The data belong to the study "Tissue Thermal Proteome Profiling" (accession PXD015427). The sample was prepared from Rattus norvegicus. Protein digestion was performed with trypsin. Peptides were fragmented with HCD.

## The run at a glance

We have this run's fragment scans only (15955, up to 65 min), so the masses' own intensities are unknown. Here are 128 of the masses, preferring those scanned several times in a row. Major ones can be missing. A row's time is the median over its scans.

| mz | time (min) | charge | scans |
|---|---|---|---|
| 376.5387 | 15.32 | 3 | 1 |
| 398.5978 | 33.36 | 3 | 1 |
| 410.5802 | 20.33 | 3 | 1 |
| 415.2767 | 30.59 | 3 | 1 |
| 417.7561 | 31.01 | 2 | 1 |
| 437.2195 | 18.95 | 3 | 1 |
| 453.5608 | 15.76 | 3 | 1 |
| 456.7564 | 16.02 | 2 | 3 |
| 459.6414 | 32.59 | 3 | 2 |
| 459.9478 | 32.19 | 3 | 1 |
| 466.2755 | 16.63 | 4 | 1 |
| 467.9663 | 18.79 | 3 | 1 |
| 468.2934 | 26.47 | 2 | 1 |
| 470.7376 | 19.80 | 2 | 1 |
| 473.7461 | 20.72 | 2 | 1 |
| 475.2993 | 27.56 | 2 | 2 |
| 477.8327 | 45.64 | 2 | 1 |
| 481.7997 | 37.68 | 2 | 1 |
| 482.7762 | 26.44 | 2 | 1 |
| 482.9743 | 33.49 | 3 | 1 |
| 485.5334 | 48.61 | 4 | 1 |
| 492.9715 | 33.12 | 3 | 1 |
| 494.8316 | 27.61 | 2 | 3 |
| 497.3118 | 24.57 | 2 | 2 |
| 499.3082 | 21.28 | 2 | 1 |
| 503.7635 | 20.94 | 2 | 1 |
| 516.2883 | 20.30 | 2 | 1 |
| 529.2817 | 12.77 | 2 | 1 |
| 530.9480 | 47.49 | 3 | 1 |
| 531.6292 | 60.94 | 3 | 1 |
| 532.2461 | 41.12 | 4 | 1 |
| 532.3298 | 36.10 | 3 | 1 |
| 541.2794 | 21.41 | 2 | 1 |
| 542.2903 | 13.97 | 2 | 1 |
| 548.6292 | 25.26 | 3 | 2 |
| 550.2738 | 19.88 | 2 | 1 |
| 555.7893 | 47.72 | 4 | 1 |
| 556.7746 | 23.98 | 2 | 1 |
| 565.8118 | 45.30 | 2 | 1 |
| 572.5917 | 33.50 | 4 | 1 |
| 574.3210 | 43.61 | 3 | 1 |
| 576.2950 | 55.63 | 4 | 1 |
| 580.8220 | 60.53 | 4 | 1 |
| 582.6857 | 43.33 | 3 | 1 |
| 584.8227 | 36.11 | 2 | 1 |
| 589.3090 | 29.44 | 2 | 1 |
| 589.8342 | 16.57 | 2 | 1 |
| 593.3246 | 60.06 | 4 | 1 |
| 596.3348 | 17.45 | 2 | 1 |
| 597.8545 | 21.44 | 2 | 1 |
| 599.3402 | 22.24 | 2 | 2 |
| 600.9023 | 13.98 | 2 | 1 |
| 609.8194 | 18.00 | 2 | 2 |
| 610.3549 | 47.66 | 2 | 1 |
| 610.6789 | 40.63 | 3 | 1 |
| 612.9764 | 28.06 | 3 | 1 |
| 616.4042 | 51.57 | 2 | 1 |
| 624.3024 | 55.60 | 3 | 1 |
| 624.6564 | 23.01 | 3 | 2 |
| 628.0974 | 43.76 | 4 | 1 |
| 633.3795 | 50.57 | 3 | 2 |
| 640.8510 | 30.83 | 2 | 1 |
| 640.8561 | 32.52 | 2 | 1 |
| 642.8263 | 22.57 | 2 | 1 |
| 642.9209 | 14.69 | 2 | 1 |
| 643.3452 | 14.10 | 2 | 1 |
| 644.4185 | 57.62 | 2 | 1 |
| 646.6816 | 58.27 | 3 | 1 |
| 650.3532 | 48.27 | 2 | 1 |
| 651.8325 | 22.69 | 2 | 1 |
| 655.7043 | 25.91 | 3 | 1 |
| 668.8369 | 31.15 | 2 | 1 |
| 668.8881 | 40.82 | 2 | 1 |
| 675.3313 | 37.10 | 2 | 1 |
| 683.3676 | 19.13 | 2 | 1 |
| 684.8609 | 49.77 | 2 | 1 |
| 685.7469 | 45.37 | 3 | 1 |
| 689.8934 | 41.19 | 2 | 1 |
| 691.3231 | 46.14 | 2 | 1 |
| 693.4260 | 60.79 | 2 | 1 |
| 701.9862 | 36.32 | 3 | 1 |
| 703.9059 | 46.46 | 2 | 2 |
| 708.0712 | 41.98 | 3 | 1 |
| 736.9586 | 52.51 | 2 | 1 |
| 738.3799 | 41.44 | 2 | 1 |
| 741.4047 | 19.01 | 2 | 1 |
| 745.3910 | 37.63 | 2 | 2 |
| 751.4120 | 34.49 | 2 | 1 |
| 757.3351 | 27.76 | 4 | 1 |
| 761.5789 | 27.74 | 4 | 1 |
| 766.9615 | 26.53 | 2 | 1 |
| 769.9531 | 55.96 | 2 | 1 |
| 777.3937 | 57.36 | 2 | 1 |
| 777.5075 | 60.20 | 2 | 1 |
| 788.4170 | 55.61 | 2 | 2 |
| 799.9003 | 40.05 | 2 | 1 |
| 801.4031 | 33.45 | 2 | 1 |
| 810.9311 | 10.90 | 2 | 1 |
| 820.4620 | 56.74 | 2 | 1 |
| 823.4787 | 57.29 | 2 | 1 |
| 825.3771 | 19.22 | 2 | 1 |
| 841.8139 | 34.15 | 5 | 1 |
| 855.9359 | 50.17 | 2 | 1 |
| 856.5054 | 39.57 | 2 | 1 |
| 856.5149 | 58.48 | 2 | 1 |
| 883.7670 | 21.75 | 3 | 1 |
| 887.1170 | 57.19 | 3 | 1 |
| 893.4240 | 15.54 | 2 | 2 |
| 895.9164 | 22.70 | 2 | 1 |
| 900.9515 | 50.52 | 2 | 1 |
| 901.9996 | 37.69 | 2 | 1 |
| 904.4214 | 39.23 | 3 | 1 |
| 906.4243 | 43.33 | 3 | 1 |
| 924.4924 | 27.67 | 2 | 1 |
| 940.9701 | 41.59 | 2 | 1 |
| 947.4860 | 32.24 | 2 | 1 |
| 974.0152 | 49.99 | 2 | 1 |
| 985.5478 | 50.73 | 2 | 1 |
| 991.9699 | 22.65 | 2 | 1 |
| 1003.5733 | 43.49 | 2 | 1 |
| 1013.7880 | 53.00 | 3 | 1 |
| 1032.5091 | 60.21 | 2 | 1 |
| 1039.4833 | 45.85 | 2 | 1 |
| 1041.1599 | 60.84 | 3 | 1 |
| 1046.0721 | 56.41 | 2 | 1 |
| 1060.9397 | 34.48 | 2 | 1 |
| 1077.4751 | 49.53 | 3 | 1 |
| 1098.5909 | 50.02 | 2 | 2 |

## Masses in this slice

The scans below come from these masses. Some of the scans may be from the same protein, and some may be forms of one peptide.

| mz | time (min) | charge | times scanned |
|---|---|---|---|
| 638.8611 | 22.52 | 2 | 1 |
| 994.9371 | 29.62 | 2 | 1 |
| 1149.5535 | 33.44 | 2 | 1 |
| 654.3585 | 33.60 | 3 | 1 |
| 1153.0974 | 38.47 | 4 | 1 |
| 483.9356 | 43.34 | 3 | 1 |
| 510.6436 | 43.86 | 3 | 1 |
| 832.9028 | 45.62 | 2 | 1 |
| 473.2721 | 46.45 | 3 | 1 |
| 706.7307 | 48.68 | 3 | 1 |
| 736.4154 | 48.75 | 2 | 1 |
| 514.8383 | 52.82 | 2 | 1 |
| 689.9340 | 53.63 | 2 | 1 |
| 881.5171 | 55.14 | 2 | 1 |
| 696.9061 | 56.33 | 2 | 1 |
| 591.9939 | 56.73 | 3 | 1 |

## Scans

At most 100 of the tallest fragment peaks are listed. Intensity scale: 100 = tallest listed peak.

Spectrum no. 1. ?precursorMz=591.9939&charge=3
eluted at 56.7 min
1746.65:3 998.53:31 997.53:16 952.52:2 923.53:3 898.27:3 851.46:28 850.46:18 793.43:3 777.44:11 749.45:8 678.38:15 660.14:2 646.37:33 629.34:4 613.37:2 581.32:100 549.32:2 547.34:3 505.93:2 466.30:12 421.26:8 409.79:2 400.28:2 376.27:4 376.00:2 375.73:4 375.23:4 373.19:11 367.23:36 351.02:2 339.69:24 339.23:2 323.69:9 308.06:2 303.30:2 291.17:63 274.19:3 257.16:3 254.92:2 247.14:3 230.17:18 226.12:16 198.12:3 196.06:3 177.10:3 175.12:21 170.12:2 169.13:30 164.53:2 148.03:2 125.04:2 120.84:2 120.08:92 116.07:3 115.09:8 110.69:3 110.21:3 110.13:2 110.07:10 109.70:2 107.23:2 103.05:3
Identified fragments: 175.12 -> y1 +R; 274.19 -> y2 +V; 421.26 -> y3 +F; 549.32 -> y4 +Q; 646.37 -> y5 +P; 323.69 -> y5²⁺; 793.43 -> y6 +F; 850.46 -> y7 +G; 997.53 -> y8 +F; 367.23 -> b1 +[TMT6plex]-H; 466.30 -> b2 +V; 581.32 -> b3 +D; 291.17 -> b3²⁺; 678.38 -> b4 +P; 339.69 -> b4²⁺; 777.44 -> b5 +V; 257.16 -> y2-NH3; 629.34 -> y5-NH3; 339.23 -> a1; 749.45 -> a5; 198.12 -> internal PQ-CO; 226.12 -> internal PQ; 247.14 -> internal VF; 373.19 -> internal FPQ; 110.07 -> imm. H; 120.08 -> imm. F; 230.17 -> cleaved tag
Peptide call: [TMT6plex]-HVDPVFGFPQFVR
Confidence in the match: 99%

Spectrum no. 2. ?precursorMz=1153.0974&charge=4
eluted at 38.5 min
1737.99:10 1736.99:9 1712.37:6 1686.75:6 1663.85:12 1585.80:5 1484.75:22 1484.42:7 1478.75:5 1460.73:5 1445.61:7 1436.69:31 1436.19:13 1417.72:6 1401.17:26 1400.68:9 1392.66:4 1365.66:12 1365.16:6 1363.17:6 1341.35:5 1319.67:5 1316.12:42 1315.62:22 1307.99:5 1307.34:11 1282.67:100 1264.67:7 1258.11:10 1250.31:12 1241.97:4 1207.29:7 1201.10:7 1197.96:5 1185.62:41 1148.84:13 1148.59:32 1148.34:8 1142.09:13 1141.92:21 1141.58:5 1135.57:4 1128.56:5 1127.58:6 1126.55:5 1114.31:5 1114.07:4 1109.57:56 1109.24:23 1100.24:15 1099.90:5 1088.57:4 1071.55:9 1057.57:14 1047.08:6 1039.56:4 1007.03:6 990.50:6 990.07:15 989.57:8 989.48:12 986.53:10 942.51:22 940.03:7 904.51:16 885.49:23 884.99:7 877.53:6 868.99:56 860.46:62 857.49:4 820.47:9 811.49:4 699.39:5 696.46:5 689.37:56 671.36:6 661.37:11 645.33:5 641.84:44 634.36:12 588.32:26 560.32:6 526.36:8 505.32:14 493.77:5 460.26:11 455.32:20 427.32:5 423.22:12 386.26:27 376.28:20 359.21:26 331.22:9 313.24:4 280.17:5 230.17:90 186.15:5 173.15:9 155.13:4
Identified fragments: 376.28 -> y1 +K[TMT6plex]; 505.32 -> y2 +E; 634.36 -> y3 +E; 860.46 -> y5 +PE; 1088.57 -> y7 +VE; 641.84 -> y9²⁺ +PP; 1736.99 -> y11 +PK[TMT6plex]; 868.99 -> y11²⁺; 904.51 -> y12²⁺ +A; 940.03 -> y13²⁺ +A; 989.57 -> y14²⁺ +V; 1047.08 -> y15²⁺ +D; 359.21 -> b1 +[TMT6plex]-E; 460.26 -> b2 +T; 588.32 -> b3 +Q; 689.37 -> b4 +T; 885.49 -> b6 +PV; 986.53 -> b7 +T; 1057.57 -> b8 +A; 1185.62 -> b9 +Q; 1282.67 -> b10 +P; 820.47 -> b11²⁺ +K[TMT6plex]; 884.99 -> b12²⁺ +E; 942.51 -> b13²⁺ +D; 1007.03 -> b14²⁺ +E; 1071.55 -> b15²⁺ +E; 1258.11 -> b18²⁺ +EED; 1315.62 -> b19²⁺ +D; 1365.16 -> b20²⁺ +V; 1400.68 -> b21²⁺ +A; 1436.19 -> b22²⁺ +A; 1109.24 -> b24³⁺ +PK[TMT6plex]; 1141.58 -> b25³⁺ +P; 671.36 -> b4-H2O; 1039.56 -> b8-H2O; 1264.67 -> b10-H2O; 331.22 -> a1; 560.32 -> a3; 661.37 -> a4; 857.49 -> a6; 1148.34 -> precursor-NH3⁴⁺; 423.22 -> internal PPVE; 427.32 -> internal PK[TMT6plex]-CO; 455.32 -> internal PK[TMT6plex]; 526.36 -> internal APK[TMT6plex]; 699.39 -> internal PK[TMT6plex]ED; 877.53 -> internal PK[TMT6plex]PPVE; 230.17 -> cleaved tag; 990.07 -> y14²⁺ 13C; 1109.57 -> b24³⁺ 13C; 1141.92 -> b25³⁺ 13C; 1148.59 -> precursor-NH3⁴⁺ 13C; 1148.84 -> precursor-NH3⁴⁺ 13C2; 1316.12 -> b19²⁺ 13C; 1365.66 -> b20²⁺ 13C; 1401.17 -> b21²⁺ 13C; 1436.69 -> b22²⁺ 13C; 1737.99 -> y11 13C
Peptide call: [TMT6plex]-ETQTPVTAQPK[TMT6plex]EDEEEEDDVAAPK[TMT6plex]PPVEPEEEK[TMT6plex] via the M+2 peak
Confidence in the match: 99%

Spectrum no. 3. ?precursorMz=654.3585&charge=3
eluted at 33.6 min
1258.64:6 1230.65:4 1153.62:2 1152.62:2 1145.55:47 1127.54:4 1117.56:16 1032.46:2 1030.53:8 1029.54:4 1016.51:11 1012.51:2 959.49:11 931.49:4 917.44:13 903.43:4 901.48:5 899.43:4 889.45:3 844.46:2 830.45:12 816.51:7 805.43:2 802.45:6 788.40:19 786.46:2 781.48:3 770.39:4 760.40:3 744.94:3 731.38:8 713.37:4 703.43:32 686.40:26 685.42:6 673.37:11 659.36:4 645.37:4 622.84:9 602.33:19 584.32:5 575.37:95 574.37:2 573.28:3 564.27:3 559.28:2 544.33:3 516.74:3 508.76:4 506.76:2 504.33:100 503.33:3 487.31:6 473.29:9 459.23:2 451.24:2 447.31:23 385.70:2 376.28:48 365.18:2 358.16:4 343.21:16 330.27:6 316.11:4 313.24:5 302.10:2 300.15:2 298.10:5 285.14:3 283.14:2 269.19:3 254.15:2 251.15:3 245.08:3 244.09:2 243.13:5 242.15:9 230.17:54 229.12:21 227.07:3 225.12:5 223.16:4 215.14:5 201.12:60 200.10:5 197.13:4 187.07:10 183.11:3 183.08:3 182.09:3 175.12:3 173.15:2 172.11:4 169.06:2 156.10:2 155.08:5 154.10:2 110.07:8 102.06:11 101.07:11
Identified fragments: 376.28 -> y1 +K[TMT6plex]; 447.31 -> y2 +A; 504.33 -> y3 +G; 575.37 -> y4 +A; 703.43 -> y5 +Q; 816.51 -> y6 +I; 744.94 -> y10²⁺; 802.45 -> y11²⁺ +D; 229.12 -> b2 +DL; 358.16 -> b3 +E; 830.45 -> b5 +DK[TMT6plex]; 959.49 -> b6 +E; 1016.51 -> b7 +G; 508.76 -> b7²⁺; 1145.55 -> b8 +E; 573.28 -> b8²⁺; 1258.64 -> b9 +I; 487.31 -> y3-NH3; 686.40 -> y5-NH3; 1127.54 -> b8-H2O; 564.27 -> b8-H2O²⁺; 201.12 -> a2; 931.49 -> a6; 1117.56 -> a8; 1230.65 -> a9; 169.06 -> internal EG-H2O; 172.11 -> internal QA-CO; 187.07 -> internal EG; 200.10 -> internal QA; 215.14 -> internal LE-CO; 225.12 -> internal LE-H2O; 227.07 -> internal ED-H2O; 242.15 -> internal IQ; 243.13 -> internal LE; 245.08 -> internal ED; 298.10 -> internal EGE-H2O; 300.15 -> internal GEI; 316.11 -> internal EGE; 473.29 -> internal DK[TMT6plex]; 544.33 -> internal K[TMT6plex]EG; 584.32 -> internal EDK[TMT6plex]-H2O; 602.33 -> internal EDK[TMT6plex]; 659.36 -> internal DK[TMT6plex]EG; 673.37 -> internal K[TMT6plex]EGE; 731.38 -> internal EDK[TMT6plex]E; 101.07 -> imm. Q; 102.06 -> imm. E; 230.17 -> cleaved tag
Peptide call: DLEDK[TMT6plex]EGEIQAGAK[TMT6plex]
Confidence in the match: 99%

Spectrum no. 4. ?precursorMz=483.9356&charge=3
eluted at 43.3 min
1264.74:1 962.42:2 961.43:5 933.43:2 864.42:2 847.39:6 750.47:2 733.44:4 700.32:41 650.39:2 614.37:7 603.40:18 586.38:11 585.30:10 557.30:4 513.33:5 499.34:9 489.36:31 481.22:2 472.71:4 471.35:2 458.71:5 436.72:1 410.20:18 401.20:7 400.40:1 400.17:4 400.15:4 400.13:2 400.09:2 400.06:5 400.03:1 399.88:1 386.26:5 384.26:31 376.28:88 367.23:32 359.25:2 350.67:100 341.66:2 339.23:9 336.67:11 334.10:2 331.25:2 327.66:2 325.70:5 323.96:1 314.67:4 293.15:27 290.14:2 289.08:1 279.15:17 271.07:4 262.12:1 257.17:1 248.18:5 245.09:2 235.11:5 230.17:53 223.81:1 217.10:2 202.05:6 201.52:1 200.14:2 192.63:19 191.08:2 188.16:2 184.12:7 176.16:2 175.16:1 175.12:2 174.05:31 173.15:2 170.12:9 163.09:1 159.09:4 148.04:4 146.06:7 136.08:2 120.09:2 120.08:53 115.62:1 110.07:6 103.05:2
Identified fragments: 376.28 -> y1 +K[TMT6plex]; 489.36 -> y2 +I; 603.40 -> y3 +N; 750.47 -> y4 +F; 367.23 -> b1 +[TMT6plex]-H; 184.12 -> b1²⁺; 585.30 -> b2 +W[Dioxidation]; 293.15 -> b2²⁺; 700.32 -> b3 +D; 350.67 -> b3²⁺; 847.39 -> b4 +F; 961.43 -> b5 +N; 481.22 -> b5²⁺; 359.25 -> y1-NH3; 471.35 -> y2-H2O; 586.38 -> y3-NH3; 733.44 -> y4-NH3; 341.66 -> b3-H2O²⁺; 472.71 -> b5-NH3²⁺; 339.23 -> a1; 557.30 -> a2; 262.12 -> internal FN; 334.10 -> internal W[Dioxidation]D; 110.07 -> imm. H; 120.08 -> imm. F; 159.09 -> imm. W; 230.17 -> cleaved tag
Peptide call: [TMT6plex]-HW[Dioxidation]DFNIK[TMT6plex]
Confidence in the match: 90%

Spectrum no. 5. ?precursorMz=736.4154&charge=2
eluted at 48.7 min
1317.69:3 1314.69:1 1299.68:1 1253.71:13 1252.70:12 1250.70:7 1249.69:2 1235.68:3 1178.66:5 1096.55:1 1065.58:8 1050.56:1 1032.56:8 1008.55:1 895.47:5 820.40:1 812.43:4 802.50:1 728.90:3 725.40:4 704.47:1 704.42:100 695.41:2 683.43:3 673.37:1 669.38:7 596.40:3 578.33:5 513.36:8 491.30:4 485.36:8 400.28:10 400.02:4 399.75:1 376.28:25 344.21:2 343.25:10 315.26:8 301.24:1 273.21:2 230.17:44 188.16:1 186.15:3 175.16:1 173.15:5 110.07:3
Identified fragments: 376.28 -> y1 +K[TMT6plex]; 491.30 -> y2 +D; 578.33 -> y3 +S; 725.40 -> y4 +F; 812.43 -> y5 +S; 343.25 -> b1 +[TMT6plex]-L; 400.28 -> b2 +G; 513.36 -> b3 +L; 1096.55 -> b8; 895.47 -> y6-CH4SO; 1065.58 -> y8-CH4SO; 596.40 -> b4-CH4SO; 683.43 -> b5-CH4SO; 1032.56 -> b8-CH4SO; 315.26 -> a1; 485.36 -> a3; 704.42 -> precursor-CH4SO²⁺; 230.17 -> cleaved tag
Peptide call: [TMT6plex]-LGLM[Oxidation]SFSDK[TMT6plex]
Confidence in the match: 99%

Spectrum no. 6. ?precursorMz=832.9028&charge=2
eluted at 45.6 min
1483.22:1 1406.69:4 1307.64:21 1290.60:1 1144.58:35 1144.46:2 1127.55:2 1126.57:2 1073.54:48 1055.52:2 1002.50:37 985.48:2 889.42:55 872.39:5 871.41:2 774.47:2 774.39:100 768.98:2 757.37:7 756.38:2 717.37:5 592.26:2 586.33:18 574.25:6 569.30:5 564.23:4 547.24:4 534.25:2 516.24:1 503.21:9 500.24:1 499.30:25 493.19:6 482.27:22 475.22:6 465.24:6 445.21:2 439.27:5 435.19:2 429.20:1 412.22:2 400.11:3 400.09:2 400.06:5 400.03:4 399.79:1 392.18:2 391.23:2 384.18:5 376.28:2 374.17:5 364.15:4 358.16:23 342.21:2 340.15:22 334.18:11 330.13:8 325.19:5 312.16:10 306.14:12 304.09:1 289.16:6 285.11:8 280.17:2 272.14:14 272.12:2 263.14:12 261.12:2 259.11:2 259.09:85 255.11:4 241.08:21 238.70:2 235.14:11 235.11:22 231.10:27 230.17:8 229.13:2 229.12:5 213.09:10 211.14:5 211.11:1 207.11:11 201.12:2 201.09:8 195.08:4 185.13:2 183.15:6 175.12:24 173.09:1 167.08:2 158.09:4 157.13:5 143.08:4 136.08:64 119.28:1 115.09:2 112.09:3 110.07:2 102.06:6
Identified fragments: 175.12 -> y1 +R; 289.16 -> y2 +N; 499.30 -> y4 +PI; 586.33 -> y5 +S; 717.37 -> y6 +M; 774.39 -> y7 +G; 889.42 -> y8 +D; 445.21 -> y8²⁺; 1002.50 -> y9 +I; 1073.54 -> y10 +A; 1144.58 -> y11 +A; 1307.64 -> y12 +Y; 259.09 -> b2 +EE; 358.16 -> b3 +V; 592.26 -> b5 +YA; 158.09 -> y1-NH3; 272.14 -> y2-NH3; 482.27 -> y4-NH3; 569.30 -> y5-NH3; 756.38 -> y7-H2O; 757.37 -> y7-NH3; 871.41 -> y8-H2O; 872.39 -> y8-NH3; 985.48 -> y9-NH3; 1055.52 -> y10-H2O; 1126.57 -> y11-H2O; 1127.55 -> y11-NH3; 1290.60 -> y12-NH3; 241.08 -> b2-H2O; 340.15 -> b3-H2O; 503.21 -> b4-H2O; 574.25 -> b5-H2O; 102.06 -> a1; 231.10 -> a2; 115.09 -> internal AA-CO; 143.08 -> internal AA; 157.13 -> internal AI-CO; 183.15 -> internal PI-CO; 185.13 -> internal AI; 201.12 -> internal EV-CO; 207.11 -> internal YA-CO; 211.11 -> internal EV-H2O; 211.14 -> internal PI; 229.12 -> internal EV; 235.11 -> internal YA; 235.14 -> internal VY-CO; 263.14 -> internal VY; 304.09 -> internal DGM; 306.14 -> internal YAA; 325.19 -> internal PIN; 334.18 -> internal VYA; 374.17 -> internal EVY-H2O; 392.18 -> internal EVY; 412.22 -> internal SPIN; 112.09 -> imm. R-NH3; 136.08 -> imm. Y
Peptide call: EEVYAAIDGMSPINR
Confidence in the match: 99%

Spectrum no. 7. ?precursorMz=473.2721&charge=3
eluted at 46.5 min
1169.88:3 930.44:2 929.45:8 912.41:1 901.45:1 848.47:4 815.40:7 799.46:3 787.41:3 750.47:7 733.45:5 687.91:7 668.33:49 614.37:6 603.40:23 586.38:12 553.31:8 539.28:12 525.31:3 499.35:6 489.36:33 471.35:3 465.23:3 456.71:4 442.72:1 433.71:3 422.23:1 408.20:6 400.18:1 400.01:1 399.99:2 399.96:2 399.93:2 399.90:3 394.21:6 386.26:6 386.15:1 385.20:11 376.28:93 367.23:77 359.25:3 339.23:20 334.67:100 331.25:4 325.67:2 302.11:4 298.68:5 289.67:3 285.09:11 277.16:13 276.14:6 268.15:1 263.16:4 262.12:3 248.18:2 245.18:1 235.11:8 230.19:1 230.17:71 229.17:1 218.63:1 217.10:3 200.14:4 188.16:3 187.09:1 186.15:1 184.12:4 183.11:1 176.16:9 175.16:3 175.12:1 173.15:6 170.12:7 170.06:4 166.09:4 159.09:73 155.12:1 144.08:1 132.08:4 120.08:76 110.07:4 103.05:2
Against scan 4, the neutral mass is about 31.99 Da lighter. Shared peaks include that scan's b1, b1²⁺, y1, y2, y3 and y4. Shifted by that mass, divided by the ion's charge: scan 4's b2 to 553.31, b2²⁺ to 277.16, b3 to 668.33, b3²⁺ to 334.67, b4 to 815.40.
Identified fragments: 376.28 -> y1 +K[TMT6plex]; 489.36 -> y2 +I; 245.18 -> y2²⁺; 603.40 -> y3 +N; 750.47 -> y4 +F; 367.23 -> b1 +[TMT6plex]-H; 184.12 -> b1²⁺; 553.31 -> b2 +W; 277.16 -> b2²⁺; 668.33 -> b3 +D; 334.67 -> b3²⁺; 815.40 -> b4 +F; 408.20 -> b4²⁺; 929.45 -> b5 +N; 465.23 -> b5²⁺; 359.25 -> y1-NH3; 471.35 -> y2-H2O; 586.38 -> y3-NH3; 733.45 -> y4-NH3; 848.47 -> y5-NH3; 268.15 -> b2-H2O²⁺; 325.67 -> b3-H2O²⁺; 912.41 -> b5-NH3; 456.71 -> b5-NH3²⁺; 339.23 -> a1; 525.31 -> a2; 787.41 -> a4; 901.45 -> a5; 262.12 -> internal FN; 302.11 -> internal WD; 110.07 -> imm. H; 120.08 -> imm. F; 159.09 -> imm. W; 230.17 -> cleaved tag
Peptide call: [TMT6plex]-HWDFNIK[TMT6plex]
Confidence in the match: 99%

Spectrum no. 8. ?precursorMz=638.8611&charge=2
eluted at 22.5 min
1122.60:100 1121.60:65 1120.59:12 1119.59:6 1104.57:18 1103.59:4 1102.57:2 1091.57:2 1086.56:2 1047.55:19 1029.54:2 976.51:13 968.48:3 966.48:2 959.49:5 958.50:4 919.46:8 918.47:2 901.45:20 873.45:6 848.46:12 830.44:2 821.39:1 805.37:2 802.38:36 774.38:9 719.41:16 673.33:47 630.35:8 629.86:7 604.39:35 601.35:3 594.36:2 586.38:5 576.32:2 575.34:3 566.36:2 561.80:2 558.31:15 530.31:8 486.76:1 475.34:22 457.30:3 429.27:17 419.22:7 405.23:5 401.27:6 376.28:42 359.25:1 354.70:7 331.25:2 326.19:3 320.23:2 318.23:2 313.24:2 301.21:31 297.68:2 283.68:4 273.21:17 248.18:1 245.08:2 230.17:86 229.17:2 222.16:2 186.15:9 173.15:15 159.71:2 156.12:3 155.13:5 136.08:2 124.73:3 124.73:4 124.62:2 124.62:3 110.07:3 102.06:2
Identified fragments: 376.28 -> y1 +K[TMT6plex]; 475.34 -> y2 +V; 604.39 -> y3 +E; 719.41 -> y4 +D; 848.46 -> y5 +E; 976.51 -> y6 +Q; 301.21 -> b1 +[TMT6plex]-A; 429.27 -> b2 +Q; 558.31 -> b3 +E; 673.33 -> b4 +D; 802.38 -> b5 +E; 901.45 -> b6 +V; 359.25 -> y1-NH3; 586.38 -> y3-H2O; 830.44 -> y5-H2O; 958.50 -> y6-H2O; 959.49 -> y6-NH3; 273.21 -> a1; 401.27 -> a2; 530.31 -> a3; 774.38 -> a5; 873.45 -> a6; 629.86 -> precursor-H2O²⁺; 630.35 -> precursor-NH3²⁺; 245.08 -> internal ED; 102.06 -> imm. E; 230.17 -> cleaved tag
Peptide call: [TMT6plex]-AQEDEVK[TMT6plex]
Confidence in the match: 99%

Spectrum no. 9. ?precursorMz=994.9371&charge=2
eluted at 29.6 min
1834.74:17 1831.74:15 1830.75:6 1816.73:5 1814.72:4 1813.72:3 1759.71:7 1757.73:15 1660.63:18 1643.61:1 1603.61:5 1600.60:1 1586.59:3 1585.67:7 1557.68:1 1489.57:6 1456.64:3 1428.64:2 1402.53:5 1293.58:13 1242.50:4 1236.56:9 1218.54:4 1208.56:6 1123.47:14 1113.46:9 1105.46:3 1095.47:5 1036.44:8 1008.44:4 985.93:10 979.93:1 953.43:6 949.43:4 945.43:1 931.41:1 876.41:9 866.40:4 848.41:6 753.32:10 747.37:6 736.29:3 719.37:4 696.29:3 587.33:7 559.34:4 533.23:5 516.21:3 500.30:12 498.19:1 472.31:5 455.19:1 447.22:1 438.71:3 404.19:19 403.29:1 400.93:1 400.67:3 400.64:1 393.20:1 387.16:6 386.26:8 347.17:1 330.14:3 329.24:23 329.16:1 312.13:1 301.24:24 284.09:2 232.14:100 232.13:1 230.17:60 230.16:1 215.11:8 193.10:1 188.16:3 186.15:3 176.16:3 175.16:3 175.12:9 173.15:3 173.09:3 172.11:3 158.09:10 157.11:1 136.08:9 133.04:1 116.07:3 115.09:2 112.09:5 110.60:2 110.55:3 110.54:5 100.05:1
Identified fragments: 175.12 -> y1 +R; 232.14 -> y2 +G; 347.17 -> y3 +D; 404.19 -> y4 +G; 533.23 -> y5 +E; 696.29 -> y6 +Y; 753.32 -> y7 +G; 866.40 -> y8 +L; 953.43 -> y9 +S; 1113.46 -> y10 +C[Carbamidomethyl]; 1242.50 -> y11 +E; 1402.53 -> y12 +C[Carbamidomethyl]; 1489.57 -> y13 +S; 1603.61 -> y14 +N; 1660.63 -> y15 +G; 329.24 -> b1 +[TMT6plex]-V; 386.26 -> b2 +G; 500.30 -> b3 +N; 587.33 -> b4 +S; 747.37 -> b5 +C[Carbamidomethyl]; 876.41 -> b6 +E; 1036.44 -> b7 +C[Carbamidomethyl]; 1123.47 -> b8 +S; 1236.56 -> b9 +L; 1293.58 -> b10 +G; 1456.64 -> b11 +Y; 1585.67 -> b12 +E; 1757.73 -> b14 +GD; 157.11 -> y1-H2O; 158.09 -> y1-NH3; 215.11 -> y2-NH3; 329.16 -> y3-H2O; 330.14 -> y3-NH3; 387.16 -> y4-NH3; 516.21 -> y5-NH3; 736.29 -> y7-NH3; 1586.59 -> y14-NH3; 1643.61 -> y15-NH3; 1105.46 -> b8-H2O; 1218.54 -> b9-H2O; 301.24 -> a1; 472.31 -> a3; 559.34 -> a4; 719.37 -> a5; 848.41 -> a6; 1008.44 -> a7; 1208.56 -> a9; 1428.64 -> a11; 1557.68 -> a12; 985.93 -> precursor-H2O²⁺; 112.09 -> imm. R-NH3; 133.04 -> imm. C(cam); 136.08 -> imm. Y; 230.17 -> cleaved tag
Peptide call: [TMT6plex]-VGNSC[Carbamidomethyl]EC[Carbamidomethyl]SLGYEGDGR
Confidence in the match: 99%

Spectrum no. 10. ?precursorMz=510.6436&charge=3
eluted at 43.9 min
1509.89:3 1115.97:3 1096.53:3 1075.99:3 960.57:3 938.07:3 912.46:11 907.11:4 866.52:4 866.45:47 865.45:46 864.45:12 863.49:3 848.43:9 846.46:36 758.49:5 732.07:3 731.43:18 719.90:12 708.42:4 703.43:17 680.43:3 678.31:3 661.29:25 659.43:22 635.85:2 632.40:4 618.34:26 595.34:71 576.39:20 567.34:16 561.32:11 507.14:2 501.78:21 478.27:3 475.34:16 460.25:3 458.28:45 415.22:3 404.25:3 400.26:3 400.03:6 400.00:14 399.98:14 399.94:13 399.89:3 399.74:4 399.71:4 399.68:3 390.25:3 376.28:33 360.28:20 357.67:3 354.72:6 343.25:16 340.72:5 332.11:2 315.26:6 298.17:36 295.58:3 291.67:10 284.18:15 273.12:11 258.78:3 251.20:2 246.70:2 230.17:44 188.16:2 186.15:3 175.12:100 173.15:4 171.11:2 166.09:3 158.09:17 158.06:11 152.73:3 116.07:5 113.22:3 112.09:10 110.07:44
Identified fragments: 376.28 -> y1 +K[TMT6plex]; 475.34 -> y2 +V; 576.39 -> y3 +T; 343.25 -> b1 +[TMT6plex]-L; 458.28 -> b2 +D; 595.34 -> b3 +H; 298.17 -> b3²⁺; 708.42 -> b4 +I; 354.72 -> b4²⁺; 404.25 -> b5²⁺ +V; 659.43 -> y4-CH4SO; 758.49 -> y5-CH4SO; 315.26 -> a1; 567.34 -> a3; 680.43 -> a4; 110.07 -> imm. H; 230.17 -> cleaved tag
Peptide call: [TMT6plex]-LDHIVM[Oxidation]TVK[TMT6plex]
Confidence in the match: 99%

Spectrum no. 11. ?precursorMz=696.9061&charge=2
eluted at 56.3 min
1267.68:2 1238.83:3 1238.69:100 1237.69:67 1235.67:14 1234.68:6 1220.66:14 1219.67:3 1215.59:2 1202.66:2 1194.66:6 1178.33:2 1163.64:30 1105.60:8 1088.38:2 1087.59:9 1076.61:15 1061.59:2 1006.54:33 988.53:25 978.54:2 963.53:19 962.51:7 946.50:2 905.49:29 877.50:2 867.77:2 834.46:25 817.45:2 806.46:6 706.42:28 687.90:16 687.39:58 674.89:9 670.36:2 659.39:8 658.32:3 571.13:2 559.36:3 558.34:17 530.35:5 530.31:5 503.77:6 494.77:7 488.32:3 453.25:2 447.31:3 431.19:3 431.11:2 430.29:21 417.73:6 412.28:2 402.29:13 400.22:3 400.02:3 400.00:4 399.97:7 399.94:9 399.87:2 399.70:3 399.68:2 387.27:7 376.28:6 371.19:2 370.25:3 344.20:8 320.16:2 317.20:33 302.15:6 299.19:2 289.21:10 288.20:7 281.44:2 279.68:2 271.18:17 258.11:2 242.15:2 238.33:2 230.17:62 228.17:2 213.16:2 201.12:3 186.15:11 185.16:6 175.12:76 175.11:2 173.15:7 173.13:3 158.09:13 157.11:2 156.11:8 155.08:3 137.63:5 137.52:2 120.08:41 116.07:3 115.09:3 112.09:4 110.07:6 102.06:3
Identified fragments: 175.12 -> y1 +R; 288.20 -> y2 +L; 387.27 -> y3 +V; 488.32 -> y4 +T; 559.36 -> y5 +A; 706.42 -> y6 +F; 963.53 -> y8 +QE; 1076.61 -> y9 +L; 317.20 -> b1 +[TMT6plex]-S; 430.29 -> b2 +L; 558.34 -> b3 +Q; 687.39 -> b4 +E; 834.46 -> b5 +F; 905.49 -> b6 +A; 1006.54 -> b7 +T; 1105.60 -> b8 +V; 157.11 -> y1-H2O; 158.09 -> y1-NH3; 271.18 -> y2-NH3; 370.25 -> y3-NH3; 817.45 -> y7-H2O; 946.50 -> y8-NH3; 412.28 -> b2-H2O; 670.36 -> b4-NH3; 988.53 -> b7-H2O; 1087.59 -> b8-H2O; 289.21 -> a1; 402.29 -> a2; 530.35 -> a3; 659.39 -> a4; 806.46 -> a5; 877.50 -> a6; 687.90 -> precursor-H2O²⁺; 173.13 -> internal TV-CO; 185.16 -> internal VL-CO; 201.12 -> internal TV; 213.16 -> internal VL; 242.15 -> internal LQ; 258.11 -> internal QE; 302.15 -> internal FAT-H2O; 320.16 -> internal FAT; 371.19 -> internal LQE; 102.06 -> imm. E; 112.09 -> imm. R-NH3; 120.08 -> imm. F; 230.17 -> cleaved tag
Peptide call: [TMT6plex]-SLQEFATVLR
Confidence in the match: 99%

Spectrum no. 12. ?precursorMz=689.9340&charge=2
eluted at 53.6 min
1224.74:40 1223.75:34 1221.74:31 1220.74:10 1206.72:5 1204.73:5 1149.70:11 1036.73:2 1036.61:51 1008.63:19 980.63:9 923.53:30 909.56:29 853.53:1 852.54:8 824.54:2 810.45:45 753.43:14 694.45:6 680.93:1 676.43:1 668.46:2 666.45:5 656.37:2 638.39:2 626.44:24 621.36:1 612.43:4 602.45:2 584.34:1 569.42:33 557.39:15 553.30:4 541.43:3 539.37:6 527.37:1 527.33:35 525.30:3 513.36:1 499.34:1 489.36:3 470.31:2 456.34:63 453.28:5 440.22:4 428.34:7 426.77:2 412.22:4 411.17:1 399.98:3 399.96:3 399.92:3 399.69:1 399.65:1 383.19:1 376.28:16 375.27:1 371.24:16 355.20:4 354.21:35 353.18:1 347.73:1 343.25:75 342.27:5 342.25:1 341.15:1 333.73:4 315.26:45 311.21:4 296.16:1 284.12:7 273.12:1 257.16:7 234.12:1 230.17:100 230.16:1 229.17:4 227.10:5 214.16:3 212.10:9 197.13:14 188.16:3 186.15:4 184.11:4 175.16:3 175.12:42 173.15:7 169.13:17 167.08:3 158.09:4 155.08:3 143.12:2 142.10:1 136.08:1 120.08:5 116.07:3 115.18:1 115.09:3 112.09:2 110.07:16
Identified fragments: 175.12 -> y1 +R; 371.24 -> y3 +PV; 470.31 -> y4 +V; 527.33 -> y5 +G; 656.37 -> y6 +E; 753.43 -> y7 +P; 810.45 -> y8 +G; 923.53 -> y9 +L; 1036.61 -> y10 +L; 343.25 -> b1 +[TMT6plex]-I; 456.34 -> b2 +L; 569.42 -> b3 +L; 626.44 -> b4 +G; 852.54 -> b6 +PE; 909.56 -> b7 +G; 1008.63 -> b8 +V; 158.09 -> y1-NH3; 257.16 -> y2-NH3; 354.21 -> y3-NH3; 453.28 -> y4-NH3; 315.26 -> a1; 428.34 -> a2; 541.43 -> a3; 824.54 -> a6; 980.63 -> a8; 680.93 -> precursor-H2O²⁺; 155.08 -> internal GP; 169.13 -> internal VP-CO; 197.13 -> internal VP; 227.10 -> internal PE; 284.12 -> internal GPE; 341.15 -> internal GPEG; 383.19 -> internal PEGV; 112.09 -> imm. R-NH3; 230.17 -> cleaved tag
Peptide call: [TMT6plex]-ILLGPEGVPVR
Confidence in the match: 99%

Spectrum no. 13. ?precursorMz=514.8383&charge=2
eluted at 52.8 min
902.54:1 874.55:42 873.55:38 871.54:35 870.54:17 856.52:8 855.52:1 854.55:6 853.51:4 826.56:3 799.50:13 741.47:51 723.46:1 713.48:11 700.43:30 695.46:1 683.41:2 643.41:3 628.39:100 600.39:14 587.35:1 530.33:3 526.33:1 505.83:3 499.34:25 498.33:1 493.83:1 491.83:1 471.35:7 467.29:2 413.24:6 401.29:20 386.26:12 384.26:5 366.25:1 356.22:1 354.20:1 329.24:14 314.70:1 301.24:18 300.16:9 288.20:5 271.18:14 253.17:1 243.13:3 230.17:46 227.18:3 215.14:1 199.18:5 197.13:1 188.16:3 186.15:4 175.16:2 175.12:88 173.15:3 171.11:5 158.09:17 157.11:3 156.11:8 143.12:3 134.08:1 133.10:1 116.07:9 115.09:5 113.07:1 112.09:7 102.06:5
Identified fragments: 175.12 -> y1 +R; 288.20 -> y2 +L; 401.29 -> y3 +L; 530.33 -> y4 +E; 643.41 -> y5 +L; 700.43 -> y6 +G; 329.24 -> b1 +[TMT6plex]-V; 386.26 -> b2 +G; 499.34 -> b3 +L; 628.39 -> b4 +E; 741.47 -> b5 +L; 854.55 -> b6 +L; 157.11 -> y1-H2O; 158.09 -> y1-NH3; 271.18 -> y2-NH3; 384.26 -> y3-NH3; 683.41 -> y6-NH3; 723.46 -> b5-H2O; 301.24 -> a1; 471.35 -> a3; 600.39 -> a4; 713.48 -> a5; 826.56 -> a6; 505.83 -> precursor-H2O²⁺; 143.12 -> internal GL-CO; 171.11 -> internal GL; 199.18 -> internal LL-CO; 215.14 -> internal LE-CO; 227.18 -> internal LL; 243.13 -> internal LE; 300.16 -> internal GLE; 356.22 -> internal LEL; 413.24 -> internal GLEL; 102.06 -> imm. E; 112.09 -> imm. R-NH3; 230.17 -> cleaved tag
Peptide call: [TMT6plex]-VGLELLR
Confidence in the match: 99%

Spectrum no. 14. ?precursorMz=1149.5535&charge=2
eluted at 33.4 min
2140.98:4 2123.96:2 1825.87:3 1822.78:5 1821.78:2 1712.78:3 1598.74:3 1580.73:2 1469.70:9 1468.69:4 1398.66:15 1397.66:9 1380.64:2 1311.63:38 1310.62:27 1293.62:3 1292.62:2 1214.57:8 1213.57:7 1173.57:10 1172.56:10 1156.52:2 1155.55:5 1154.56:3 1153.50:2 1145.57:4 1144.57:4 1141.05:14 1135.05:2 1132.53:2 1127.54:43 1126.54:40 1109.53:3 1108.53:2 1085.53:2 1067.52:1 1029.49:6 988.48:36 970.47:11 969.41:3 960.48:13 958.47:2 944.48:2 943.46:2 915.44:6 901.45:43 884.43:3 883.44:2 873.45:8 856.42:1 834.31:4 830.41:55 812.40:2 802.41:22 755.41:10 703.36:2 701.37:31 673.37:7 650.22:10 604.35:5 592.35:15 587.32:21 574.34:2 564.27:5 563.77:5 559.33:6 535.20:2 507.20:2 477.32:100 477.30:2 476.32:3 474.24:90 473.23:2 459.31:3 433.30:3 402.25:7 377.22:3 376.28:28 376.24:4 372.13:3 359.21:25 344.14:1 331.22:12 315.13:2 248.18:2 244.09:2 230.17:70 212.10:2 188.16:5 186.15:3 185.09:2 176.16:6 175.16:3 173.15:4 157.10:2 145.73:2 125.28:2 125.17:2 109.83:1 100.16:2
Identified fragments: 376.28 -> y1 +K[TMT6plex]; 477.32 -> y2 +T; 592.35 -> y3 +D; 755.41 -> y4 +Y; 915.44 -> y5 +C[Carbamidomethyl]; 1029.49 -> y7 +GG; 1126.54 -> y8 +P; 563.77 -> y8²⁺; 1213.57 -> y9 +S; 1310.62 -> y10 +P; 1397.66 -> y11 +S; 1468.69 -> y12 +A; 359.21 -> b1 +[TMT6plex]-E; 474.24 -> b2 +D; 587.32 -> b3 +L; 701.37 -> b4 +N; 830.41 -> b5 +E; 901.45 -> b6 +A; 988.48 -> b7 +S; 1085.53 -> b8 +P; 1172.56 -> b9 +S; 1821.78 -> b15; 459.31 -> y2-H2O; 574.34 -> y3-H2O; 1108.53 -> y8-H2O; 1292.62 -> y10-H2O; 812.40 -> b5-H2O; 883.44 -> b6-H2O; 884.43 -> b6-NH3; 970.47 -> b7-H2O; 1067.52 -> b8-H2O; 1154.56 -> b9-H2O; 331.22 -> a1; 559.33 -> a3; 673.37 -> a4; 802.41 -> a5; 873.45 -> a6; 960.48 -> a7; 1144.57 -> a9; 1141.05 -> precursor-NH3²⁺; 157.10 -> internal SP-CO; 185.09 -> internal SP; 212.10 -> internal PGG; 244.09 -> internal NE; 315.13 -> internal NEA; 372.13 -> internal PGGC[Carbamidomethyl]; 535.20 -> internal PGGC[Carbamidomethyl]Y; 650.22 -> internal PGGC[Carbamidomethyl]YD; 230.17 -> cleaved tag; 564.27 -> y8²⁺ 13C; 1109.53 -> y8-H2O 13C; 1127.54 -> y8 13C; 1145.57 -> a9 13C; 1173.57 -> b9 13C; 1214.57 -> y9 13C; 1311.63 -> y10 13C; 1398.66 -> y11 13C
Peptide call: [TMT6plex]-EDLNEASPSPGGC[Carbamidomethyl]YDTK[TMT6plex]
Confidence in the match: 99%

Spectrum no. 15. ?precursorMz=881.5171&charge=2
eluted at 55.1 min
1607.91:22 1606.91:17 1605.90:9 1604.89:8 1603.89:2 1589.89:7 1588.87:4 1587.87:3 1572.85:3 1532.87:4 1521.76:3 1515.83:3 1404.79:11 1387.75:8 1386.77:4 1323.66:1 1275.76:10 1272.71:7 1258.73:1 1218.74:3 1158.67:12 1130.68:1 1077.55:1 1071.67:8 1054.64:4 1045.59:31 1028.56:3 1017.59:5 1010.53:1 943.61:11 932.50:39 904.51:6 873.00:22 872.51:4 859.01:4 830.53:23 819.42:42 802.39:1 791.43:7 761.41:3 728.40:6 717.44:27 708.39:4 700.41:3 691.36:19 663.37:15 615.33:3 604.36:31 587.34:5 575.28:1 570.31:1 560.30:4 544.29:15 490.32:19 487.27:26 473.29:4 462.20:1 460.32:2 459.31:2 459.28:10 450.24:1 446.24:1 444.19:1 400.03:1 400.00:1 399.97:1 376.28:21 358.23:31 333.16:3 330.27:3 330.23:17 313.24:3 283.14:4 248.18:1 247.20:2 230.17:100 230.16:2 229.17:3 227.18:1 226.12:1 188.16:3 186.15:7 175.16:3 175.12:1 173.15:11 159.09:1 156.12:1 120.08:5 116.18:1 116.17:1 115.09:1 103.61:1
Identified fragments: 376.28 -> y1 +K[TMT6plex]; 490.32 -> y2 +N; 604.36 -> y3 +N; 717.44 -> y4 +L; 830.53 -> y5 +L; 943.61 -> y6 +L; 1071.67 -> y7 +Q; 1218.74 -> y8 +F; 1275.76 -> y9 +G; 1404.79 -> y10 +E; 358.23 -> b1 +[TMT6plex]-Q; 487.27 -> b2 +E; 544.29 -> b3 +G; 691.36 -> b4 +F; 819.42 -> b5 +Q; 932.50 -> b6 +L; 1045.59 -> b7 +L; 1158.67 -> b8 +L; 1272.71 -> b9 +N; 473.29 -> y2-NH3; 587.34 -> y3-NH3; 1054.64 -> y7-NH3; 1258.73 -> y9-NH3; 802.39 -> b5-NH3; 1028.56 -> b7-NH3; 330.23 -> a1; 459.28 -> a2; 663.37 -> a4; 791.43 -> a5; 904.51 -> a6; 1017.59 -> a7; 1130.68 -> a8; 872.51 -> precursor-H2O²⁺; 873.00 -> precursor-NH3²⁺; 227.18 -> internal LL; 333.16 -> internal GFQ; 446.24 -> internal GFQL; 462.20 -> internal EGFQ; 120.08 -> imm. F; 230.17 -> cleaved tag
Peptide call: [TMT6plex]-QEGFQLLLNNK[TMT6plex]
Confidence in the match: 99%

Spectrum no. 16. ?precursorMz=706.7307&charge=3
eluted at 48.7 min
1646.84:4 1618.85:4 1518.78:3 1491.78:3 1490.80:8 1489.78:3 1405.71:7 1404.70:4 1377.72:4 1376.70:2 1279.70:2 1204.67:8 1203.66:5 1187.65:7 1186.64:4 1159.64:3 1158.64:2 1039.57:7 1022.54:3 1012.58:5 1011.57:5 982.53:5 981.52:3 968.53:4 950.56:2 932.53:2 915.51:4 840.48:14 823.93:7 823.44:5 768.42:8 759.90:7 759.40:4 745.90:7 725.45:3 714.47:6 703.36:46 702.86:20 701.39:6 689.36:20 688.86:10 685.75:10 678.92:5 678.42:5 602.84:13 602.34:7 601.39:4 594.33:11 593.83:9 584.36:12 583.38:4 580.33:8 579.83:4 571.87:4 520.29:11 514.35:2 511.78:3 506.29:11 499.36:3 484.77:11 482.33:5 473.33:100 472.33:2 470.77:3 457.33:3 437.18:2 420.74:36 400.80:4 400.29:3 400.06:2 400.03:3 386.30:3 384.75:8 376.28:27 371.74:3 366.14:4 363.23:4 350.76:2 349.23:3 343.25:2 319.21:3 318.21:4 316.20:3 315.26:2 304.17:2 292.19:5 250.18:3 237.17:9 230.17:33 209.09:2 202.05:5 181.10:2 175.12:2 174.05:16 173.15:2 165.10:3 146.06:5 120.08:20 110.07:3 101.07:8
Identified fragments: 376.28 -> y1 +K[TMT6plex]; 473.33 -> y2 +P; 237.17 -> y2²⁺; 601.39 -> y3 +Q; 714.47 -> y4 +L; 932.53 -> y5 +W[Dioxidation]; 343.25 -> b1 +[TMT6plex]-L; 499.36 -> b2 +R; 250.18 -> b2²⁺; 725.45 -> b4 +PE; 363.23 -> b4²⁺; 840.48 -> b5 +D; 420.74 -> b5²⁺; 968.53 -> b6 +Q; 484.77 -> b6²⁺; 1039.57 -> b7 +A; 520.29 -> b7²⁺; 1186.64 -> b8 +F; 593.83 -> b8²⁺; 1404.70 -> b9 +W[Dioxidation]; 702.86 -> b9²⁺; 759.40 -> b10²⁺ +L; 583.38 -> y3-H2O; 584.36 -> y3-NH3; 915.51 -> y5-NH3; 1376.70 -> y9-NH3; 688.86 -> y9-NH3²⁺; 482.33 -> b2-NH3; 1022.54 -> b7-NH3; 511.78 -> b7-NH3²⁺; 315.26 -> a1; 1011.57 -> a7; 1158.64 -> a8; 366.14 -> internal FW[Dioxidation]; 437.18 -> internal AFW[Dioxidation]; 101.07 -> imm. Q; 120.08 -> imm. F; 230.17 -> cleaved tag; 594.33 -> b8²⁺ 13C; 759.90 -> b10²⁺ 13C; 1012.58 -> a7 13C
Peptide call: [TMT6plex]-LRPEDQAFW[Dioxidation]LQPK[TMT6plex]
Confidence in the match: 90%

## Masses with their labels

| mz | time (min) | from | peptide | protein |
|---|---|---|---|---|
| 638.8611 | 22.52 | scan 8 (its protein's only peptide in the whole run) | [TMT6plex]-AQEDEVK[TMT6plex] | Scfd1 (rests on one peptide) |
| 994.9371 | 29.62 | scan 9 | [TMT6plex]-VGNSC[Carbamidomethyl]EC[Carbamidomethyl]SLGYEGDGR | Stab1 |
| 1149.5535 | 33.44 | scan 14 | [TMT6plex]-EDLNEASPSPGGC[Carbamidomethyl]YDTK[TMT6plex] | Plbd1 |
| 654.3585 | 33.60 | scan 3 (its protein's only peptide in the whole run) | DLEDK[TMT6plex]EGEIQAGAK[TMT6plex] | Dync1i2 (rests on one peptide) |
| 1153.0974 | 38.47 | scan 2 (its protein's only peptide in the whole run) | [TMT6plex]-ETQTPVTAQPK[TMT6plex]EDEEEEDDVAAPK[TMT6plex]PPVEPEEEK[TMT6plex] via the M+2 peak | Dync1i2 (rests on one peptide) |
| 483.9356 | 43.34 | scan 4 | [TMT6plex]-HW[Dioxidation]DFNIK[TMT6plex] | Plbd1 |
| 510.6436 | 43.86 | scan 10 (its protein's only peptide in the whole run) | [TMT6plex]-LDHIVM[Oxidation]TVK[TMT6plex] | Glod5 (rests on one peptide) |
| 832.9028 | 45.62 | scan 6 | EEVYAAIDGMSPINR | Col6a5 |
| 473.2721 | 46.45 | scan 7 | [TMT6plex]-HWDFNIK[TMT6plex] | Plbd1 |
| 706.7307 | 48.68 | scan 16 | [TMT6plex]-LRPEDQAFW[Dioxidation]LQPK[TMT6plex] | Stab1 |
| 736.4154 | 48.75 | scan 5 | [TMT6plex]-LGLM[Oxidation]SFSDK[TMT6plex] | Col6a5 |
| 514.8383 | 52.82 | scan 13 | [TMT6plex]-VGLELLR | Stab1 |
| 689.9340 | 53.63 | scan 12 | [TMT6plex]-ILLGPEGVPVR | Stab1 |
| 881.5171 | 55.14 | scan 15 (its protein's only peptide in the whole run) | [TMT6plex]-QEGFQLLLNNK[TMT6plex] | Rmdn3 (rests on one peptide) |
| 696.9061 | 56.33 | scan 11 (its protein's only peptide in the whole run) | [TMT6plex]-SLQEFATVLR | Arhgap26 (rests on one peptide) |
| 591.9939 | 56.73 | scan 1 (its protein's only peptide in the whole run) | [TMT6plex]-HVDPVFGFPQFVR | Rnaseh2a (rests on one peptide) |

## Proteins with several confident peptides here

- Scans 2 and 3: 2 peptides of Cytoplasmic dynein 1 intermediate chain 2 (Dync1i2, Q62871). These scans cover residues 159-191 and 251-264 of its 638 residues.
- Scans 4, 7 and 14: 2 peptides of Phospholipase B-like 1 (Plbd1, Q5U2V4). These scans cover residues 261-267 and 478-494 of its 550 residues.
- Scans 5 and 6: 2 peptides of Collagen alpha-5(VI) chain (Col6a5, A0A0G2JTX7). These scans cover residues 300-308 and 715-729 of its 2635 residues.
- Scans 9, 12, 13 and 16: 4 peptides of Stabilin 1 (Stab1, D3ZWH1). These scans cover residues 715-725, 1136-1148, 1687-1693 and 2172-2187 of its 2671 residues.